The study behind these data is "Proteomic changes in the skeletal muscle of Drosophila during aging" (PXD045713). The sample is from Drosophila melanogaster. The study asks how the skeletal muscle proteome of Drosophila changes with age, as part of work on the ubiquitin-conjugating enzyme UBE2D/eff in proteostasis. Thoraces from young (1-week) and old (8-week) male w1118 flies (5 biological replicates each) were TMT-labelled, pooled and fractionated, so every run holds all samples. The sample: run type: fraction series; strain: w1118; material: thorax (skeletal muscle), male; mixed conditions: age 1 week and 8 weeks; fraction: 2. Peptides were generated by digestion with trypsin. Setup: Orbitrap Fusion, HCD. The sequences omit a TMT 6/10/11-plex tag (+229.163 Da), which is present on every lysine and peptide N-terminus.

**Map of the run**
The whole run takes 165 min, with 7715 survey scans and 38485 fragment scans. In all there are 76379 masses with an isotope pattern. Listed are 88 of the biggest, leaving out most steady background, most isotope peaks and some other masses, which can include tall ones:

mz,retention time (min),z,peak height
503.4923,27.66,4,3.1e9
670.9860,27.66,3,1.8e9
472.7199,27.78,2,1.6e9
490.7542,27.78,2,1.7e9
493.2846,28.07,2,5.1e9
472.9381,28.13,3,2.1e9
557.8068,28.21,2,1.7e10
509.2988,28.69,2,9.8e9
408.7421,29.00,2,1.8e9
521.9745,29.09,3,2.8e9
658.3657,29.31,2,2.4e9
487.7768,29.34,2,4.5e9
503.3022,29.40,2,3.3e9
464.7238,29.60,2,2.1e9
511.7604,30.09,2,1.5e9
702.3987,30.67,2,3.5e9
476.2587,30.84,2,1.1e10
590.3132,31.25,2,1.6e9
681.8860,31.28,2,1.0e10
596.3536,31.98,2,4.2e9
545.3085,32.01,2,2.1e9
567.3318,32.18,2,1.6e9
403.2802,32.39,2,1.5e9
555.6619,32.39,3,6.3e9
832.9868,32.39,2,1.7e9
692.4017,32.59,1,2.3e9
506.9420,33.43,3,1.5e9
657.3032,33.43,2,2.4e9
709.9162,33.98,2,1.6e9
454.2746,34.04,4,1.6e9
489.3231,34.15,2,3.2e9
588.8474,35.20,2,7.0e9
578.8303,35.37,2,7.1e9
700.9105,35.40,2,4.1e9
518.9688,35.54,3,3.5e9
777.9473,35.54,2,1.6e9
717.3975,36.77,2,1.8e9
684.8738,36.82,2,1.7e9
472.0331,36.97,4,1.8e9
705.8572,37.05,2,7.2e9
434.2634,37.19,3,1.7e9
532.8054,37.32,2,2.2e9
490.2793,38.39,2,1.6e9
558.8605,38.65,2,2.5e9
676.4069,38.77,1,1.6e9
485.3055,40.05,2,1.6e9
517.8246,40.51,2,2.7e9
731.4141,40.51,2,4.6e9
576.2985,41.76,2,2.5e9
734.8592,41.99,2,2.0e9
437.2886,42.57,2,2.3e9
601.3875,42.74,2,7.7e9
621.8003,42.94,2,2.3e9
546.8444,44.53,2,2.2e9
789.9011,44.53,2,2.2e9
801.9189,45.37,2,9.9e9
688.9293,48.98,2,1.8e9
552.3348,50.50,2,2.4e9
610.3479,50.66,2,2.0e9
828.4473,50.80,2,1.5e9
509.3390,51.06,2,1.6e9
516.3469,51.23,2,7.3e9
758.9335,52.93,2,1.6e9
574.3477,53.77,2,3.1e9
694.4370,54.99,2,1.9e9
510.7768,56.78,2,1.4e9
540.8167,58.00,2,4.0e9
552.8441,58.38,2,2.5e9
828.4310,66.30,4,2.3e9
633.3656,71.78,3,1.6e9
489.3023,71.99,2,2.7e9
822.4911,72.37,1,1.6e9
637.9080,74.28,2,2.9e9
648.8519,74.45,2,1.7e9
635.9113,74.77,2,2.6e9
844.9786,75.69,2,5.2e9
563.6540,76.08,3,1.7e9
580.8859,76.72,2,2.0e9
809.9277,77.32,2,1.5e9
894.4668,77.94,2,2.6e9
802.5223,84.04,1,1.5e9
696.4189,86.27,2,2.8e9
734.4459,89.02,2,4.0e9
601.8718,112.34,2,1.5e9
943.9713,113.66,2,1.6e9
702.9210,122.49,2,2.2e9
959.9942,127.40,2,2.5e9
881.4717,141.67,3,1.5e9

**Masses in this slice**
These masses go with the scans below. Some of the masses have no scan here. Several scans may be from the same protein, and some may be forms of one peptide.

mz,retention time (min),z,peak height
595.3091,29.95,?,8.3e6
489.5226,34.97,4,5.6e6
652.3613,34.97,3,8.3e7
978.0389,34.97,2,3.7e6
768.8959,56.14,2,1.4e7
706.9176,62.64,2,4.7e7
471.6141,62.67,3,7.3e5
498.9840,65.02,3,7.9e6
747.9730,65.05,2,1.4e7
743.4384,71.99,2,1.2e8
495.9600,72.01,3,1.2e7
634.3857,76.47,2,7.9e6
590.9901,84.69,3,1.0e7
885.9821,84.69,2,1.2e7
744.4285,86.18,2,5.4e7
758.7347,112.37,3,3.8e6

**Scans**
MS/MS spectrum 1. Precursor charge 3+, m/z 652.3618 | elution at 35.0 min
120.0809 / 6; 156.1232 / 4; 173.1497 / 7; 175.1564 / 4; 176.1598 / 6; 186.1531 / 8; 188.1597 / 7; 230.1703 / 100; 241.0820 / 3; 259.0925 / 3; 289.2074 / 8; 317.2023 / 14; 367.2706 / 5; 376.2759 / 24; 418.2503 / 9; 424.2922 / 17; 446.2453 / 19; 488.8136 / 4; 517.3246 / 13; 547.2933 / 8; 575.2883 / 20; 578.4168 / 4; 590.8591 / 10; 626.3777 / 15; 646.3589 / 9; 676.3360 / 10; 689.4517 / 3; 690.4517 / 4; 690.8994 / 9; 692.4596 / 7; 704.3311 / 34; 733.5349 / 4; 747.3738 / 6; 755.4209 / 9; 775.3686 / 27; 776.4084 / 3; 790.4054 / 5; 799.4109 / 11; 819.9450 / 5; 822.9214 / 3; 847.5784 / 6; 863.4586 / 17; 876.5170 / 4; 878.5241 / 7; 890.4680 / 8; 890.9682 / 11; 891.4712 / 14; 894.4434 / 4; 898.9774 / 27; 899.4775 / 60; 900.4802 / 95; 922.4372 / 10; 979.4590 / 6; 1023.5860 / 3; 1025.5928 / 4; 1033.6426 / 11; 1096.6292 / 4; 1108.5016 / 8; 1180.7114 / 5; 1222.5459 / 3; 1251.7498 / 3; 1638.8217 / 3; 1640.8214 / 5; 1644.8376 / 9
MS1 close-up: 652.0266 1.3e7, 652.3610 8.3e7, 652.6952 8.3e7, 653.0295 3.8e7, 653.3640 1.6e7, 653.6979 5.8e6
Sequence: SEEEAFGENKK
Posterior probability: 99%
Alternative assignments: none found
Source protein: Glycogen debranching enzyme (CG9485-RB, C7LAB1)
Fragment ions: 376.2759 (y1), 733.5349 (y2), 367.2706 (y2 2+), 847.5784 (y3), 424.2922 (y3 2+), 488.8136 (y4 2+), 1033.6426 (y5), 517.3246 (y5 2+), 1180.7114 (y6), 590.8591 (y6 2+), 1251.7498 (y7), 626.3777 (y7 2+), 690.8994 (y8 2+), 755.4209 (y9 2+), 819.9450 (y10 2+), 317.2023 (b1), 446.2453 (b2), 575.2883 (b3), 704.3311 (b4), 775.3686 (b5), 922.4372 (b6), 979.4590 (b7), 1108.5016 (b8), 1222.5459 (b9), 790.4054 (b10 2+), 289.2074 (a1), 418.2503 (a2), 547.2933 (a3), 676.3360 (a4), 747.3738 (a5), 894.4434 (a6), 646.3589 (prec-H2O 3+), 241.0820 (internal EE-H2O), 259.0925 (internal EE), 120.0809 (Imm-F), 230.1703 (tag ion)

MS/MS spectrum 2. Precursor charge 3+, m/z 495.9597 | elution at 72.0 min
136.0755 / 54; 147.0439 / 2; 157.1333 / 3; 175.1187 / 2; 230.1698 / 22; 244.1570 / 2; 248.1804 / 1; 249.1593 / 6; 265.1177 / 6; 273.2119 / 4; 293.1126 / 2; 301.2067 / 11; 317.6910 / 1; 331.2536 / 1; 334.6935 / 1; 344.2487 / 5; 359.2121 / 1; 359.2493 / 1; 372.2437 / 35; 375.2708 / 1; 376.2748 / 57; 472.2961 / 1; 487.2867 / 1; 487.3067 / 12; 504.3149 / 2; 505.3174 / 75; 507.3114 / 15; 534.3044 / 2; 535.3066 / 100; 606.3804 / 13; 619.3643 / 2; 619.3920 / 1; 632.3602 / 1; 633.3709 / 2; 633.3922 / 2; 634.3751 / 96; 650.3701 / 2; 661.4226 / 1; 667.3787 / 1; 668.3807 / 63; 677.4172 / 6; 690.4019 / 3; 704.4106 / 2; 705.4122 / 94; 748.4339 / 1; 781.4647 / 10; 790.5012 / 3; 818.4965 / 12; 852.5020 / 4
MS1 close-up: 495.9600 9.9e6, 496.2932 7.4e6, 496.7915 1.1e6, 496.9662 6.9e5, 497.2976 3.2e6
Sequence: AAYVALYEK
Posterior probability: 99%
Alternative assignments: none found
Source protein: Acyl-CoA binding protein 5 (Acbp5, Q9VSP9)
Fragment ions: 376.2748 (y1), 505.3174 (y2), 668.3807 (y3), 334.6935 (y3 2+), 781.4647 (y4), 852.5020 (y5), 301.2067 (b1), 372.2437 (b2), 535.3066 (b3), 634.3751 (b4), 705.4122 (b5), 818.4965 (b6), 359.2493 (y1-NH3), 487.3067 (y2-H2O), 244.1570 (y2-H2O 2+), 650.3701 (y3-H2O), 273.2119 (a1), 344.2487 (a2), 507.3114 (a3), 606.3804 (a4), 677.4172 (a5), 790.5012 (a6), 265.1177 (internal YE-CO), 293.1126 (internal YE), 136.0755 (Imm-Y), 230.1698 (tag ion)

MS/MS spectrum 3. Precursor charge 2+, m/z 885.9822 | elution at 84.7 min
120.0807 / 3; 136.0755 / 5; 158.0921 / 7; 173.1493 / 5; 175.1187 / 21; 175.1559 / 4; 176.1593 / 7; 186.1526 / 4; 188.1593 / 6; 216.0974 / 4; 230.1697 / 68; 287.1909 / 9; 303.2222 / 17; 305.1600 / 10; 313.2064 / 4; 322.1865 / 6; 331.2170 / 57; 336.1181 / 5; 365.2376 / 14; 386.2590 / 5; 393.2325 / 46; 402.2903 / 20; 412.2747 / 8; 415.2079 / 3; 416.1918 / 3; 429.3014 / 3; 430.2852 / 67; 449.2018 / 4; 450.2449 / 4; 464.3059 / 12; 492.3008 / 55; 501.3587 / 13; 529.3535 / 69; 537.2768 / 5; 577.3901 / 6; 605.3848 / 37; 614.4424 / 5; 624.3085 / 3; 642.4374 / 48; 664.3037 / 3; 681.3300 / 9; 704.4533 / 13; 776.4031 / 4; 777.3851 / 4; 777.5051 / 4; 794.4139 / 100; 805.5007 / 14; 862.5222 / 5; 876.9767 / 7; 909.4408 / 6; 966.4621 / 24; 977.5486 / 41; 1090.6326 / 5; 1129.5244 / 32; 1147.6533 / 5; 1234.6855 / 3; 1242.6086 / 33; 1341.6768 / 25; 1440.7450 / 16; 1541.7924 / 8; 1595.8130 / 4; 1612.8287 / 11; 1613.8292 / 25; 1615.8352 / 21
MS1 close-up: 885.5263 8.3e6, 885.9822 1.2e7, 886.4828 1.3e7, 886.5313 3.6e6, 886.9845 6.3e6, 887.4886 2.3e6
Sequence: TVVLYGDLGSSQFR
Posterior probability: 99%
Alternative assignments: none found
Source protein: UDP-glucose:glycoprotein glucosyltransferase (Uggt, Q09332)
Fragment ions: 175.1187 (y1), 322.1865 (y2), 450.2449 (y3), 537.2768 (y4), 624.3085 (y5), 681.3300 (y6), 794.4139 (y7), 909.4408 (y8), 966.4621 (y9), 1129.5244 (y10), 1242.6086 (y11), 1341.6768 (y12), 1440.7450 (y13), 331.2170 (b1), 430.2852 (b2), 529.3535 (b3), 642.4374 (b4), 805.5007 (b5), 862.5222 (b6), 977.5486 (b7), 1090.6326 (b8), 1147.6533 (b9), 1234.6855 (b10), 158.0921 (y1-NH3), 305.1600 (y2-NH3), 664.3037 (y6-NH3), 776.4031 (y7-H2O), 777.3851 (y7-NH3), 412.2747 (b2-H2O), 303.2222 (a1), 402.2903 (a2), 501.3587 (a3), 614.4424 (a4), 777.5051 (a5), 876.9767 (prec-H2O 2+), 216.0974 (internal SQ), 336.1181 (internal YGD), 449.2018 (internal LYGD), 120.0807 (Imm-F), 136.0755 (Imm-Y), 230.1697 (tag ion)

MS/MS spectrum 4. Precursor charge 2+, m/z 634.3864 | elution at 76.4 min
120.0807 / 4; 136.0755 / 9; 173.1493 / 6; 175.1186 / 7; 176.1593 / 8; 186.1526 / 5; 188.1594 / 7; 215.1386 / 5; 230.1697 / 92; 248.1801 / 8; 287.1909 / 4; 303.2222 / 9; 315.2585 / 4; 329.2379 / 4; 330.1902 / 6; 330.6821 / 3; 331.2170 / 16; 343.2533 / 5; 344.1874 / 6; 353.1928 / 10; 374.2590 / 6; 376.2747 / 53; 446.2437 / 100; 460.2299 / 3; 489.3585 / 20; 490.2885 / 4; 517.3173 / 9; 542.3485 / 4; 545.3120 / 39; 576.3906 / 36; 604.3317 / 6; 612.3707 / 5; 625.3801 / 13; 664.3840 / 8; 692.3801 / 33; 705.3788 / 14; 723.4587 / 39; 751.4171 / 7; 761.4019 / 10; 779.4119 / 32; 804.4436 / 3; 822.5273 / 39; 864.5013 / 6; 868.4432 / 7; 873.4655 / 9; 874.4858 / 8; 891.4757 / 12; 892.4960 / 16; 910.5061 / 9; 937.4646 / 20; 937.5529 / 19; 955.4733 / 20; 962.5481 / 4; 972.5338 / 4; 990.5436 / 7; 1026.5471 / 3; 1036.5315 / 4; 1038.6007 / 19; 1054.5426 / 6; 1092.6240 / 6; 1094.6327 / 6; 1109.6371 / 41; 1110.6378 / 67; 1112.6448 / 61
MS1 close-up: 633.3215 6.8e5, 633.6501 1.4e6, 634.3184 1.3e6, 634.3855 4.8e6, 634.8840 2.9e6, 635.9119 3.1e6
Sequence: TDVFSLK
Posterior probability: 99%
Alternative assignments: none found
Source protein: dolichol kinase (CG8311-RA, B5RIH4)
Fragment ions: 376.2747 (y1), 489.3585 (y2), 576.3906 (y3), 723.4587 (y4), 822.5273 (y5), 937.5529 (y6), 331.2170 (b1), 446.2437 (b2), 545.3120 (b3), 692.3801 (b4), 779.4119 (b5), 892.4960 (b6), 761.4019 (b5-H2O), 874.4858 (b6-H2O), 303.2222 (a1), 517.3173 (a3), 664.3840 (a4), 751.4171 (a5), 864.5013 (a6), 625.3801 (prec-H2O 2+), 120.0807 (Imm-F), 230.1697 (tag ion)

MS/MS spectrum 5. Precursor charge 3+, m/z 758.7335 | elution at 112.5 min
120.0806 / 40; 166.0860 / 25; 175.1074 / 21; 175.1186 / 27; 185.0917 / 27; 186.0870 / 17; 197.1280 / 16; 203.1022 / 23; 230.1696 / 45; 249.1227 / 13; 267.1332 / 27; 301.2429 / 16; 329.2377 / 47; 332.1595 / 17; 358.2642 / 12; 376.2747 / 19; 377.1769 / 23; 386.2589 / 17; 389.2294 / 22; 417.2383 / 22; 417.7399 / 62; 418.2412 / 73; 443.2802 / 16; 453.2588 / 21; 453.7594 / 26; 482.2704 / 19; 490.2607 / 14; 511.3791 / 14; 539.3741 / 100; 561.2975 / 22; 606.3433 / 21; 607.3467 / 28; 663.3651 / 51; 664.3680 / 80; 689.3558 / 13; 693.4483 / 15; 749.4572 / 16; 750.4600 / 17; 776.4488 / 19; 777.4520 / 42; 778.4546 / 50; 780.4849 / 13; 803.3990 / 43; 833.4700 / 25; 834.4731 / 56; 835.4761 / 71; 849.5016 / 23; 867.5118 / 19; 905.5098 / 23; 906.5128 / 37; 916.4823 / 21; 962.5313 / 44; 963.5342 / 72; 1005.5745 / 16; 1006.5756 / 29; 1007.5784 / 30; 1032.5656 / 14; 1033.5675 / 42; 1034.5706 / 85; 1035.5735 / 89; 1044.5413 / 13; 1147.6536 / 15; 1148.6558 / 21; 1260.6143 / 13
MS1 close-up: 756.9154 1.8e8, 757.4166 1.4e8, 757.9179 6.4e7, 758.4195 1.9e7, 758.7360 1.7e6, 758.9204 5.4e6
Sequence: VPLPGSSFTDQLNQALSDR
Posterior probability: 99%
Alternative assignments: none found
Source protein: Neurabin-1 (Spn, M9NFI9)
Fragment ions: 175.1186 (y1), 377.1769 (y3), 490.2607 (y4), 561.2975 (y5), 689.3558 (y6), 803.3990 (y7), 916.4823 (y8), 1044.5413 (y9), 1260.6143 (y11), 329.2377 (b1), 539.3741 (b3), 693.4483 (b5), 780.4849 (b6), 867.5118 (b7), 849.5016 (b7-H2O), 301.2429 (a1), 511.3791 (a3), 120.0806 (Imm-F), 230.1696 (tag ion)

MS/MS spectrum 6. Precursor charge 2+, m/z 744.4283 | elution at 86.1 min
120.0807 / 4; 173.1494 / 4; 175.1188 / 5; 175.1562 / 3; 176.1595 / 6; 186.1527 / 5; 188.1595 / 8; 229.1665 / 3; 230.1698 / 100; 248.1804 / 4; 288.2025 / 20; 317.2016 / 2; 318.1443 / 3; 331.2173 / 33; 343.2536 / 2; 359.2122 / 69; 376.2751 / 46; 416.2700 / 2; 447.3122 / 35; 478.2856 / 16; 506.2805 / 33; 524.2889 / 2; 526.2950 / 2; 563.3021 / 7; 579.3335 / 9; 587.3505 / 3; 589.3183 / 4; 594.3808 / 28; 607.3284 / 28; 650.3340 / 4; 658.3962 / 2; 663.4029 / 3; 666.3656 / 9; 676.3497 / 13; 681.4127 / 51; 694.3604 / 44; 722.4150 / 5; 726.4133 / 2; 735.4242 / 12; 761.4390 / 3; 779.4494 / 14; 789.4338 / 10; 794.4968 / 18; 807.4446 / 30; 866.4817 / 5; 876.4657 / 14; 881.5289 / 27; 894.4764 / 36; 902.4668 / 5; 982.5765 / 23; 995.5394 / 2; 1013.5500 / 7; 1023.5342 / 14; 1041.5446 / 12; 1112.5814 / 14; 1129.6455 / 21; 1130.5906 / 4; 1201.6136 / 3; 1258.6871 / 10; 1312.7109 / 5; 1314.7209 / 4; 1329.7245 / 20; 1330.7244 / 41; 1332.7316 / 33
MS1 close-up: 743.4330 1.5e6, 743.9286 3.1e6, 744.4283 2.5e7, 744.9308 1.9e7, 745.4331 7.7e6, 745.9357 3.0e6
Sequence: EFTSLSFAK
Posterior probability: 99%
Alternative assignments: none found
Source protein: UDP-glucose:glycoprotein glucosyltransferase (Uggt, Q09332)
Fragment ions: 376.2751 (y1), 447.3122 (y2), 594.3808 (y3), 681.4127 (y4), 794.4968 (y5), 881.5289 (y6), 982.5765 (y7), 1129.6455 (y8), 359.2122 (b1), 506.2805 (b2), 607.3284 (b3), 694.3604 (b4), 807.4446 (b5), 894.4764 (b6), 1041.5446 (b7), 1112.5814 (b8), 663.4029 (y4-H2O), 589.3183 (b3-H2O), 676.3497 (b4-H2O), 789.4338 (b5-H2O), 876.4657 (b6-H2O), 1023.5342 (b7-H2O), 331.2173 (a1), 478.2856 (a2), 579.3335 (a3), 666.3656 (a4), 779.4494 (a5), 866.4817 (a6), 1013.5500 (a7), 735.4242 (prec-H2O 2+), 120.0807 (Imm-F), 230.1698 (tag ion)

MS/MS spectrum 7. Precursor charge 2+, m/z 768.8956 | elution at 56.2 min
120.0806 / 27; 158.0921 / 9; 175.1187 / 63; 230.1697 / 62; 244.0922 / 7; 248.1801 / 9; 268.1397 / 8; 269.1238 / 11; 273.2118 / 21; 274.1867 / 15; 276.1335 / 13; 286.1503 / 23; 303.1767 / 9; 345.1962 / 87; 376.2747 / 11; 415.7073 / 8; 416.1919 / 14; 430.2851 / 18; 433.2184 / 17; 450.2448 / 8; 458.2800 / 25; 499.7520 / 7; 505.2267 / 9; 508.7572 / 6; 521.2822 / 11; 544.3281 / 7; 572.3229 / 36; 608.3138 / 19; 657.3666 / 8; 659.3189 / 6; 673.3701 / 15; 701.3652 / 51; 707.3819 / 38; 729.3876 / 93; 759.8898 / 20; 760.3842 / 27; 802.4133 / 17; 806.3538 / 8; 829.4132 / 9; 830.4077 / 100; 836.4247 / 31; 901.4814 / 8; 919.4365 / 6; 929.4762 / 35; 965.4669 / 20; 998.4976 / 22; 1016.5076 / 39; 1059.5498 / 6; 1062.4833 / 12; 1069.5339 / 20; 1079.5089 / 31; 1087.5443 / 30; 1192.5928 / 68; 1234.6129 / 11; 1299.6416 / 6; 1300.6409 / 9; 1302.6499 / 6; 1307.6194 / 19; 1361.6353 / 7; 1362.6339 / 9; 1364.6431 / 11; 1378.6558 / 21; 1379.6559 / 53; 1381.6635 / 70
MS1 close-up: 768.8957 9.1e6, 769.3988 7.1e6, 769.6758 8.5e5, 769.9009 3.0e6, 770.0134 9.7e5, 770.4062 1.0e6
Sequence: DLNEEVSAFQR
Posterior probability: 99%
Alternative assignments: none found
Source protein: V-type proton ATPase subunit a (Vha100-5, Q9VKF6)
Fragment ions: 175.1187 (y1), 303.1767 (y2), 450.2448 (y3), 521.2822 (y4), 608.3138 (y5), 707.3819 (y6), 836.4247 (y7), 965.4669 (y8), 1079.5089 (y9), 1192.5928 (y10), 345.1962 (b1), 458.2800 (b2), 572.3229 (b3), 701.3652 (b4), 830.4077 (b5), 929.4762 (b6), 1016.5076 (b7), 1087.5443 (b8), 1234.6129 (b9), 158.0921 (y1-NH3), 286.1503 (y2-NH3), 433.2184 (y3-NH3), 1062.4833 (y9-NH3), 998.4976 (b7-H2O), 1069.5339 (b8-H2O), 430.2851 (a2), 544.3281 (a3), 673.3701 (a4), 802.4133 (a5), 901.4814 (a6), 1059.5498 (a8), 759.8898 (prec-H2O 2+), 760.3842 (prec-NH3 2+), 244.0922 (internal NE), 276.1335 (internal FQ), 120.0806 (Imm-F), 230.1697 (tag ion)

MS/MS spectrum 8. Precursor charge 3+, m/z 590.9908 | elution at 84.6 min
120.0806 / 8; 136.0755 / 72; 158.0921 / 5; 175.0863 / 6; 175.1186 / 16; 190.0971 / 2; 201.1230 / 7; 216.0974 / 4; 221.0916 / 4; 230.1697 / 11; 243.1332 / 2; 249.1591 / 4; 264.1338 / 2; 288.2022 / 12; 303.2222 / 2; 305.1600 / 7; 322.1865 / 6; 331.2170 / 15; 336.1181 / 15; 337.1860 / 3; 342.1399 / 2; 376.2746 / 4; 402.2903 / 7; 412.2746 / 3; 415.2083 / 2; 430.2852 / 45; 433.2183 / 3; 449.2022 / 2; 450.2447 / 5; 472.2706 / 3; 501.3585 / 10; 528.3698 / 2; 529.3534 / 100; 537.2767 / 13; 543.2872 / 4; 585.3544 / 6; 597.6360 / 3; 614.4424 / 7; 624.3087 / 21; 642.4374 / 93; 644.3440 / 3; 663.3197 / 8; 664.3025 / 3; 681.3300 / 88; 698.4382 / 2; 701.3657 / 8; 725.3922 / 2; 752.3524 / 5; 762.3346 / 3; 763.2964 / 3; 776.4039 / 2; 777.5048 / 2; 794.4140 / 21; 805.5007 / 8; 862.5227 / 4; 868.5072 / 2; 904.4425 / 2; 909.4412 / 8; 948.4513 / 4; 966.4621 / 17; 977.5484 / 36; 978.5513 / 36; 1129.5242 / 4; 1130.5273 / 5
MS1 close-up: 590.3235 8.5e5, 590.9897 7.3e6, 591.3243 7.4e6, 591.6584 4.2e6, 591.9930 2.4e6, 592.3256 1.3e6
Same neutral mass as scan 3, in a different charge state and at about the same time. Recurring here: scan 3's y3, y4, y5, y6, y7, y8, y9 and y10.
Sequence: TVVLYGDLGSSQFR
Posterior probability: 99%
Alternative assignments: none found
Source protein: UDP-glucose:glycoprotein glucosyltransferase (Uggt, Q09332)
Fragment ions: 175.1186 (y1), 322.1865 (y2), 450.2447 (y3), 537.2767 (y4), 624.3087 (y5), 681.3300 (y6), 794.4140 (y7), 909.4412 (y8), 966.4621 (y9), 1129.5242 (y10), 331.2170 (b1), 430.2852 (b2), 529.3534 (b3), 642.4374 (b4), 805.5007 (b5), 862.5227 (b6), 977.5484 (b7), 158.0921 (y1-NH3), 305.1600 (y2-NH3), 433.2183 (y3-NH3), 663.3197 (y6-H2O), 664.3025 (y6-NH3), 776.4039 (y7-H2O), 948.4513 (y9-H2O), 412.2746 (b2-H2O), 303.2222 (a1), 402.2903 (a2), 501.3585 (a3), 614.4424 (a4), 777.5048 (a5), 216.0974 (internal SQ), 221.0916 (internal YG), 336.1181 (internal YGD), 449.2022 (internal LYGD), 120.0806 (Imm-F), 136.0755 (Imm-Y), 230.1697 (tag ion), 978.5513 (b7 13C), 1130.5273 (y10 13C)

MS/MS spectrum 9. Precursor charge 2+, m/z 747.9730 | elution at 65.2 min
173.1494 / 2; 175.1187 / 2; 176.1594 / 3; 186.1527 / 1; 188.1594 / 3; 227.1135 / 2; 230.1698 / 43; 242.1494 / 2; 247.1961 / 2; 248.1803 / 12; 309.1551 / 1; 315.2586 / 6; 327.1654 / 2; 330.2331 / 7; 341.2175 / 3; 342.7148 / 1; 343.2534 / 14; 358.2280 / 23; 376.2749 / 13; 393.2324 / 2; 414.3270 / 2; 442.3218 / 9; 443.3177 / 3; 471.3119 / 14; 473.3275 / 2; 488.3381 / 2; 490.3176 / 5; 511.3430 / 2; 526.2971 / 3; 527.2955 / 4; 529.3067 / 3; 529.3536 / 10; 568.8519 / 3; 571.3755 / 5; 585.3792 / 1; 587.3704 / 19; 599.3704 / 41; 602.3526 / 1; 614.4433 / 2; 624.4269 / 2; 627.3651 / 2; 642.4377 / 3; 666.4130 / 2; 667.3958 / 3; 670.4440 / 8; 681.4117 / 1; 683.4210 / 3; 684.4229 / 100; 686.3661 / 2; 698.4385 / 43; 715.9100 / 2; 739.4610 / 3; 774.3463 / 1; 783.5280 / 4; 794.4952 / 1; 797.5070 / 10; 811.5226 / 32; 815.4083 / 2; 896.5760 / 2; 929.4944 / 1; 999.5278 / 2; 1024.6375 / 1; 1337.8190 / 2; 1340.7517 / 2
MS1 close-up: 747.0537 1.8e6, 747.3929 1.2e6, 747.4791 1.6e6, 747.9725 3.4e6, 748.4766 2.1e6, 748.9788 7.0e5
Sequence: QLQVIPPNK
Posterior probability: 99%
Alternative assignments: none found
Source protein: Transferrin 2 (Tsf2, Q9VTZ5)
Fragment ions: 376.2749 (y1), 490.3176 (y2), 587.3704 (y3), 684.4229 (y4), 342.7148 (y4 2+), 797.5070 (y5), 896.5760 (y6), 1024.6375 (y7), 358.2280 (b1), 471.3119 (b2), 599.3704 (b3), 698.4385 (b4), 811.5226 (b5), 666.4130 (y4-H2O), 667.3958 (y4-NH3), 681.4117 (b4-NH3), 794.4952 (b5-NH3), 330.2331 (a1), 443.3177 (a2), 571.3755 (a3), 670.4440 (a4), 783.5280 (a5), 739.4610 (prec-NH3 2+), 242.1494 (internal LQ), 309.1551 (internal PPN), 341.2175 (internal LQV), 230.1698 (tag ion)

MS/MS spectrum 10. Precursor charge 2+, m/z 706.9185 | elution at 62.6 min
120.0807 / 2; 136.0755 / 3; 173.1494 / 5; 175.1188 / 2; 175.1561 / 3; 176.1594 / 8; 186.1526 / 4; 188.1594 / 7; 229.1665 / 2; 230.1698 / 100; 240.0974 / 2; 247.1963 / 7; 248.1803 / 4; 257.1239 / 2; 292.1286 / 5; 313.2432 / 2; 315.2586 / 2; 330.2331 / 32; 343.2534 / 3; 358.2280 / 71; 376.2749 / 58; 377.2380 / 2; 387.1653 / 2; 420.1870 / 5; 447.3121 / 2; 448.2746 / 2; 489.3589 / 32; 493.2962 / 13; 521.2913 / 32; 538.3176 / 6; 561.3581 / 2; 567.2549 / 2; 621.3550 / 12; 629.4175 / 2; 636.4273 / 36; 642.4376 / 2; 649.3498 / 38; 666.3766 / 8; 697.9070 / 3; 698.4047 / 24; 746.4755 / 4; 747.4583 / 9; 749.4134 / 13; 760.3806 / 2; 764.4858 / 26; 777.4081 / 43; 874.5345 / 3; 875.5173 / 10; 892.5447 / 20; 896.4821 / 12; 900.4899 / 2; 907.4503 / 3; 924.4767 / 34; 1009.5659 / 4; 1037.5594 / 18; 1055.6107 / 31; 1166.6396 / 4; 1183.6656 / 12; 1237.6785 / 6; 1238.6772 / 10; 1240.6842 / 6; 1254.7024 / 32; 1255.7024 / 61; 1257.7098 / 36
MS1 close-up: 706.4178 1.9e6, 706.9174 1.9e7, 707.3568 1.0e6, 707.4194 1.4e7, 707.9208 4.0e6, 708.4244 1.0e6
Sequence: QYQQFLK
Posterior probability: 99%
Alternative assignments: none found
Source protein: Transferrin 2 (Tsf2, Q9VTZ5)
Fragment ions: 376.2749 (y1), 489.3589 (y2), 636.4273 (y3), 764.4858 (y4), 892.5447 (y5), 1055.6107 (y6), 358.2280 (b1), 521.2913 (b2), 649.3498 (b3), 777.4081 (b4), 924.4767 (b5), 1037.5594 (b6), 746.4755 (y4-H2O), 747.4583 (y4-NH3), 875.5173 (y5-NH3), 760.3806 (b4-NH3), 907.4503 (b5-NH3), 330.2331 (a1), 493.2962 (a2), 621.3550 (a3), 749.4134 (a4), 896.4821 (a5), 1009.5659 (a6), 697.9070 (prec-H2O 2+), 698.4047 (prec-NH3 2+), 257.1239 (internal QQ), 292.1286 (internal YQ), 420.1870 (internal YQQ), 567.2549 (internal YQQF), 120.0807 (Imm-F), 136.0755 (Imm-Y), 230.1698 (tag ion)

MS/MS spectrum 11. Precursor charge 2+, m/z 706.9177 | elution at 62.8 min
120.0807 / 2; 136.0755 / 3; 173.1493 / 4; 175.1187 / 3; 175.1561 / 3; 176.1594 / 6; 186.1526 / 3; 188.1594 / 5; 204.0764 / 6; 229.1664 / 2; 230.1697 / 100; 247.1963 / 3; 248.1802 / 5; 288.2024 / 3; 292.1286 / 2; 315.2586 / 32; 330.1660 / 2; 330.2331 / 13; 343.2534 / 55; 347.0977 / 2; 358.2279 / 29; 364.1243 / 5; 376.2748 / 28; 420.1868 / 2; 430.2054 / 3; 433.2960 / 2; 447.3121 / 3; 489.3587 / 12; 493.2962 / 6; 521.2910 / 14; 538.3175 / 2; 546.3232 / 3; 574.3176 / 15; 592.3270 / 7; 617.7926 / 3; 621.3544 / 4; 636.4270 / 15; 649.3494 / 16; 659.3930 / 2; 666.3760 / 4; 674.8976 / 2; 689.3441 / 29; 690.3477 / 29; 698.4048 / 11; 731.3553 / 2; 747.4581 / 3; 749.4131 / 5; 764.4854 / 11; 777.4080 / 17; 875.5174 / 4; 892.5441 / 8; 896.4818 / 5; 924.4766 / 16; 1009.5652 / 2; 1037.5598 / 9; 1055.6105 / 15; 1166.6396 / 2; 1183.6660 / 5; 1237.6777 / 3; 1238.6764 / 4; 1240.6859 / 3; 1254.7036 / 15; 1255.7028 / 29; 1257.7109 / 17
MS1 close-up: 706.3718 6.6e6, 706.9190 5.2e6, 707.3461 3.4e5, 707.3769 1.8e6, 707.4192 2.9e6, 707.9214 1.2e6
Same precursor as scan 10 and at about the same time. The peaks in common include scan 10's b5, b6, y1, y2, y3, y4, y5 and y6.
Sequence: QYQQFLK
Posterior probability: 99%
Alternative assignments: none found
Source protein: Transferrin 2 (Tsf2, Q9VTZ5)
Fragment ions: 376.2748 (y1), 489.3587 (y2), 636.4270 (y3), 764.4854 (y4), 892.5441 (y5), 1055.6105 (y6), 358.2279 (b1), 521.2910 (b2), 649.3494 (b3), 777.4080 (b4), 924.4766 (b5), 1037.5598 (b6), 747.4581 (y4-NH3), 875.5174 (y5-NH3), 330.2331 (a1), 493.2962 (a2), 621.3544 (a3), 749.4131 (a4), 896.4818 (a5), 1009.5652 (a6), 698.4048 (prec-NH3 2+), 420.1868 (internal YQQ), 120.0807 (Imm-F), 136.0755 (Imm-Y), 230.1697 (tag ion)

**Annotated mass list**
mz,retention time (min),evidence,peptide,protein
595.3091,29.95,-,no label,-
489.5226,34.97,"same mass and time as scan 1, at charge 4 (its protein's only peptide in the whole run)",SEEEAFGENKK,Glycogen debranching enzyme (C7LAB1) (rests on one peptide)
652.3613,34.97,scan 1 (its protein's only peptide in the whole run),SEEEAFGENKK,Glycogen debranching enzyme (C7LAB1) (rests on one peptide)
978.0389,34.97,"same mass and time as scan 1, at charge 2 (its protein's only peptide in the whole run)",SEEEAFGENKK,Glycogen debranching enzyme (C7LAB1) (rests on one peptide)
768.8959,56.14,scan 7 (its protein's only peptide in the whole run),DLNEEVSAFQR,Vha100-5 (rests on one peptide)
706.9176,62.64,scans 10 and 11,QYQQFLK,Tsf2
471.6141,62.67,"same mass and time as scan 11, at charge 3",QYQQFLK,Tsf2
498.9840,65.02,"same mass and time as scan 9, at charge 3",QLQVIPPNK,Tsf2
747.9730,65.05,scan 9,QLQVIPPNK,Tsf2
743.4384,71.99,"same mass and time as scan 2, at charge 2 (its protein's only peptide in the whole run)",AAYVALYEK,Acbp5 (rests on one peptide)
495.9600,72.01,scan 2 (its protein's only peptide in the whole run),AAYVALYEK,Acbp5 (rests on one peptide)
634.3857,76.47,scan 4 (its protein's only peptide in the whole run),TDVFSLK,dolichol kinase (B5RIH4) (rests on one peptide)
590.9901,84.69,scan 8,TVVLYGDLGSSQFR,Uggt
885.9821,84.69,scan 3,TVVLYGDLGSSQFR,Uggt
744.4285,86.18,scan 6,EFTSLSFAK,Uggt
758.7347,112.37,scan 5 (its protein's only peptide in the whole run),VPLPGSSFTDQLNQALSDR,Spn (rests on one peptide)

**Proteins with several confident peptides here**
- Scans 3, 6 and 8: 2 peptides of UDP-glucose:glycoprotein glucosyltransferase (Uggt, Q09332). These scans cover residues 185-198 and 583-591 of its 1548 residues.
- Scans 9, 10 and 11: 2 peptides of Transferrin 2 (Tsf2, Q9VTZ5). These scans cover residues 310-316 and 768-776 of its 819 residues.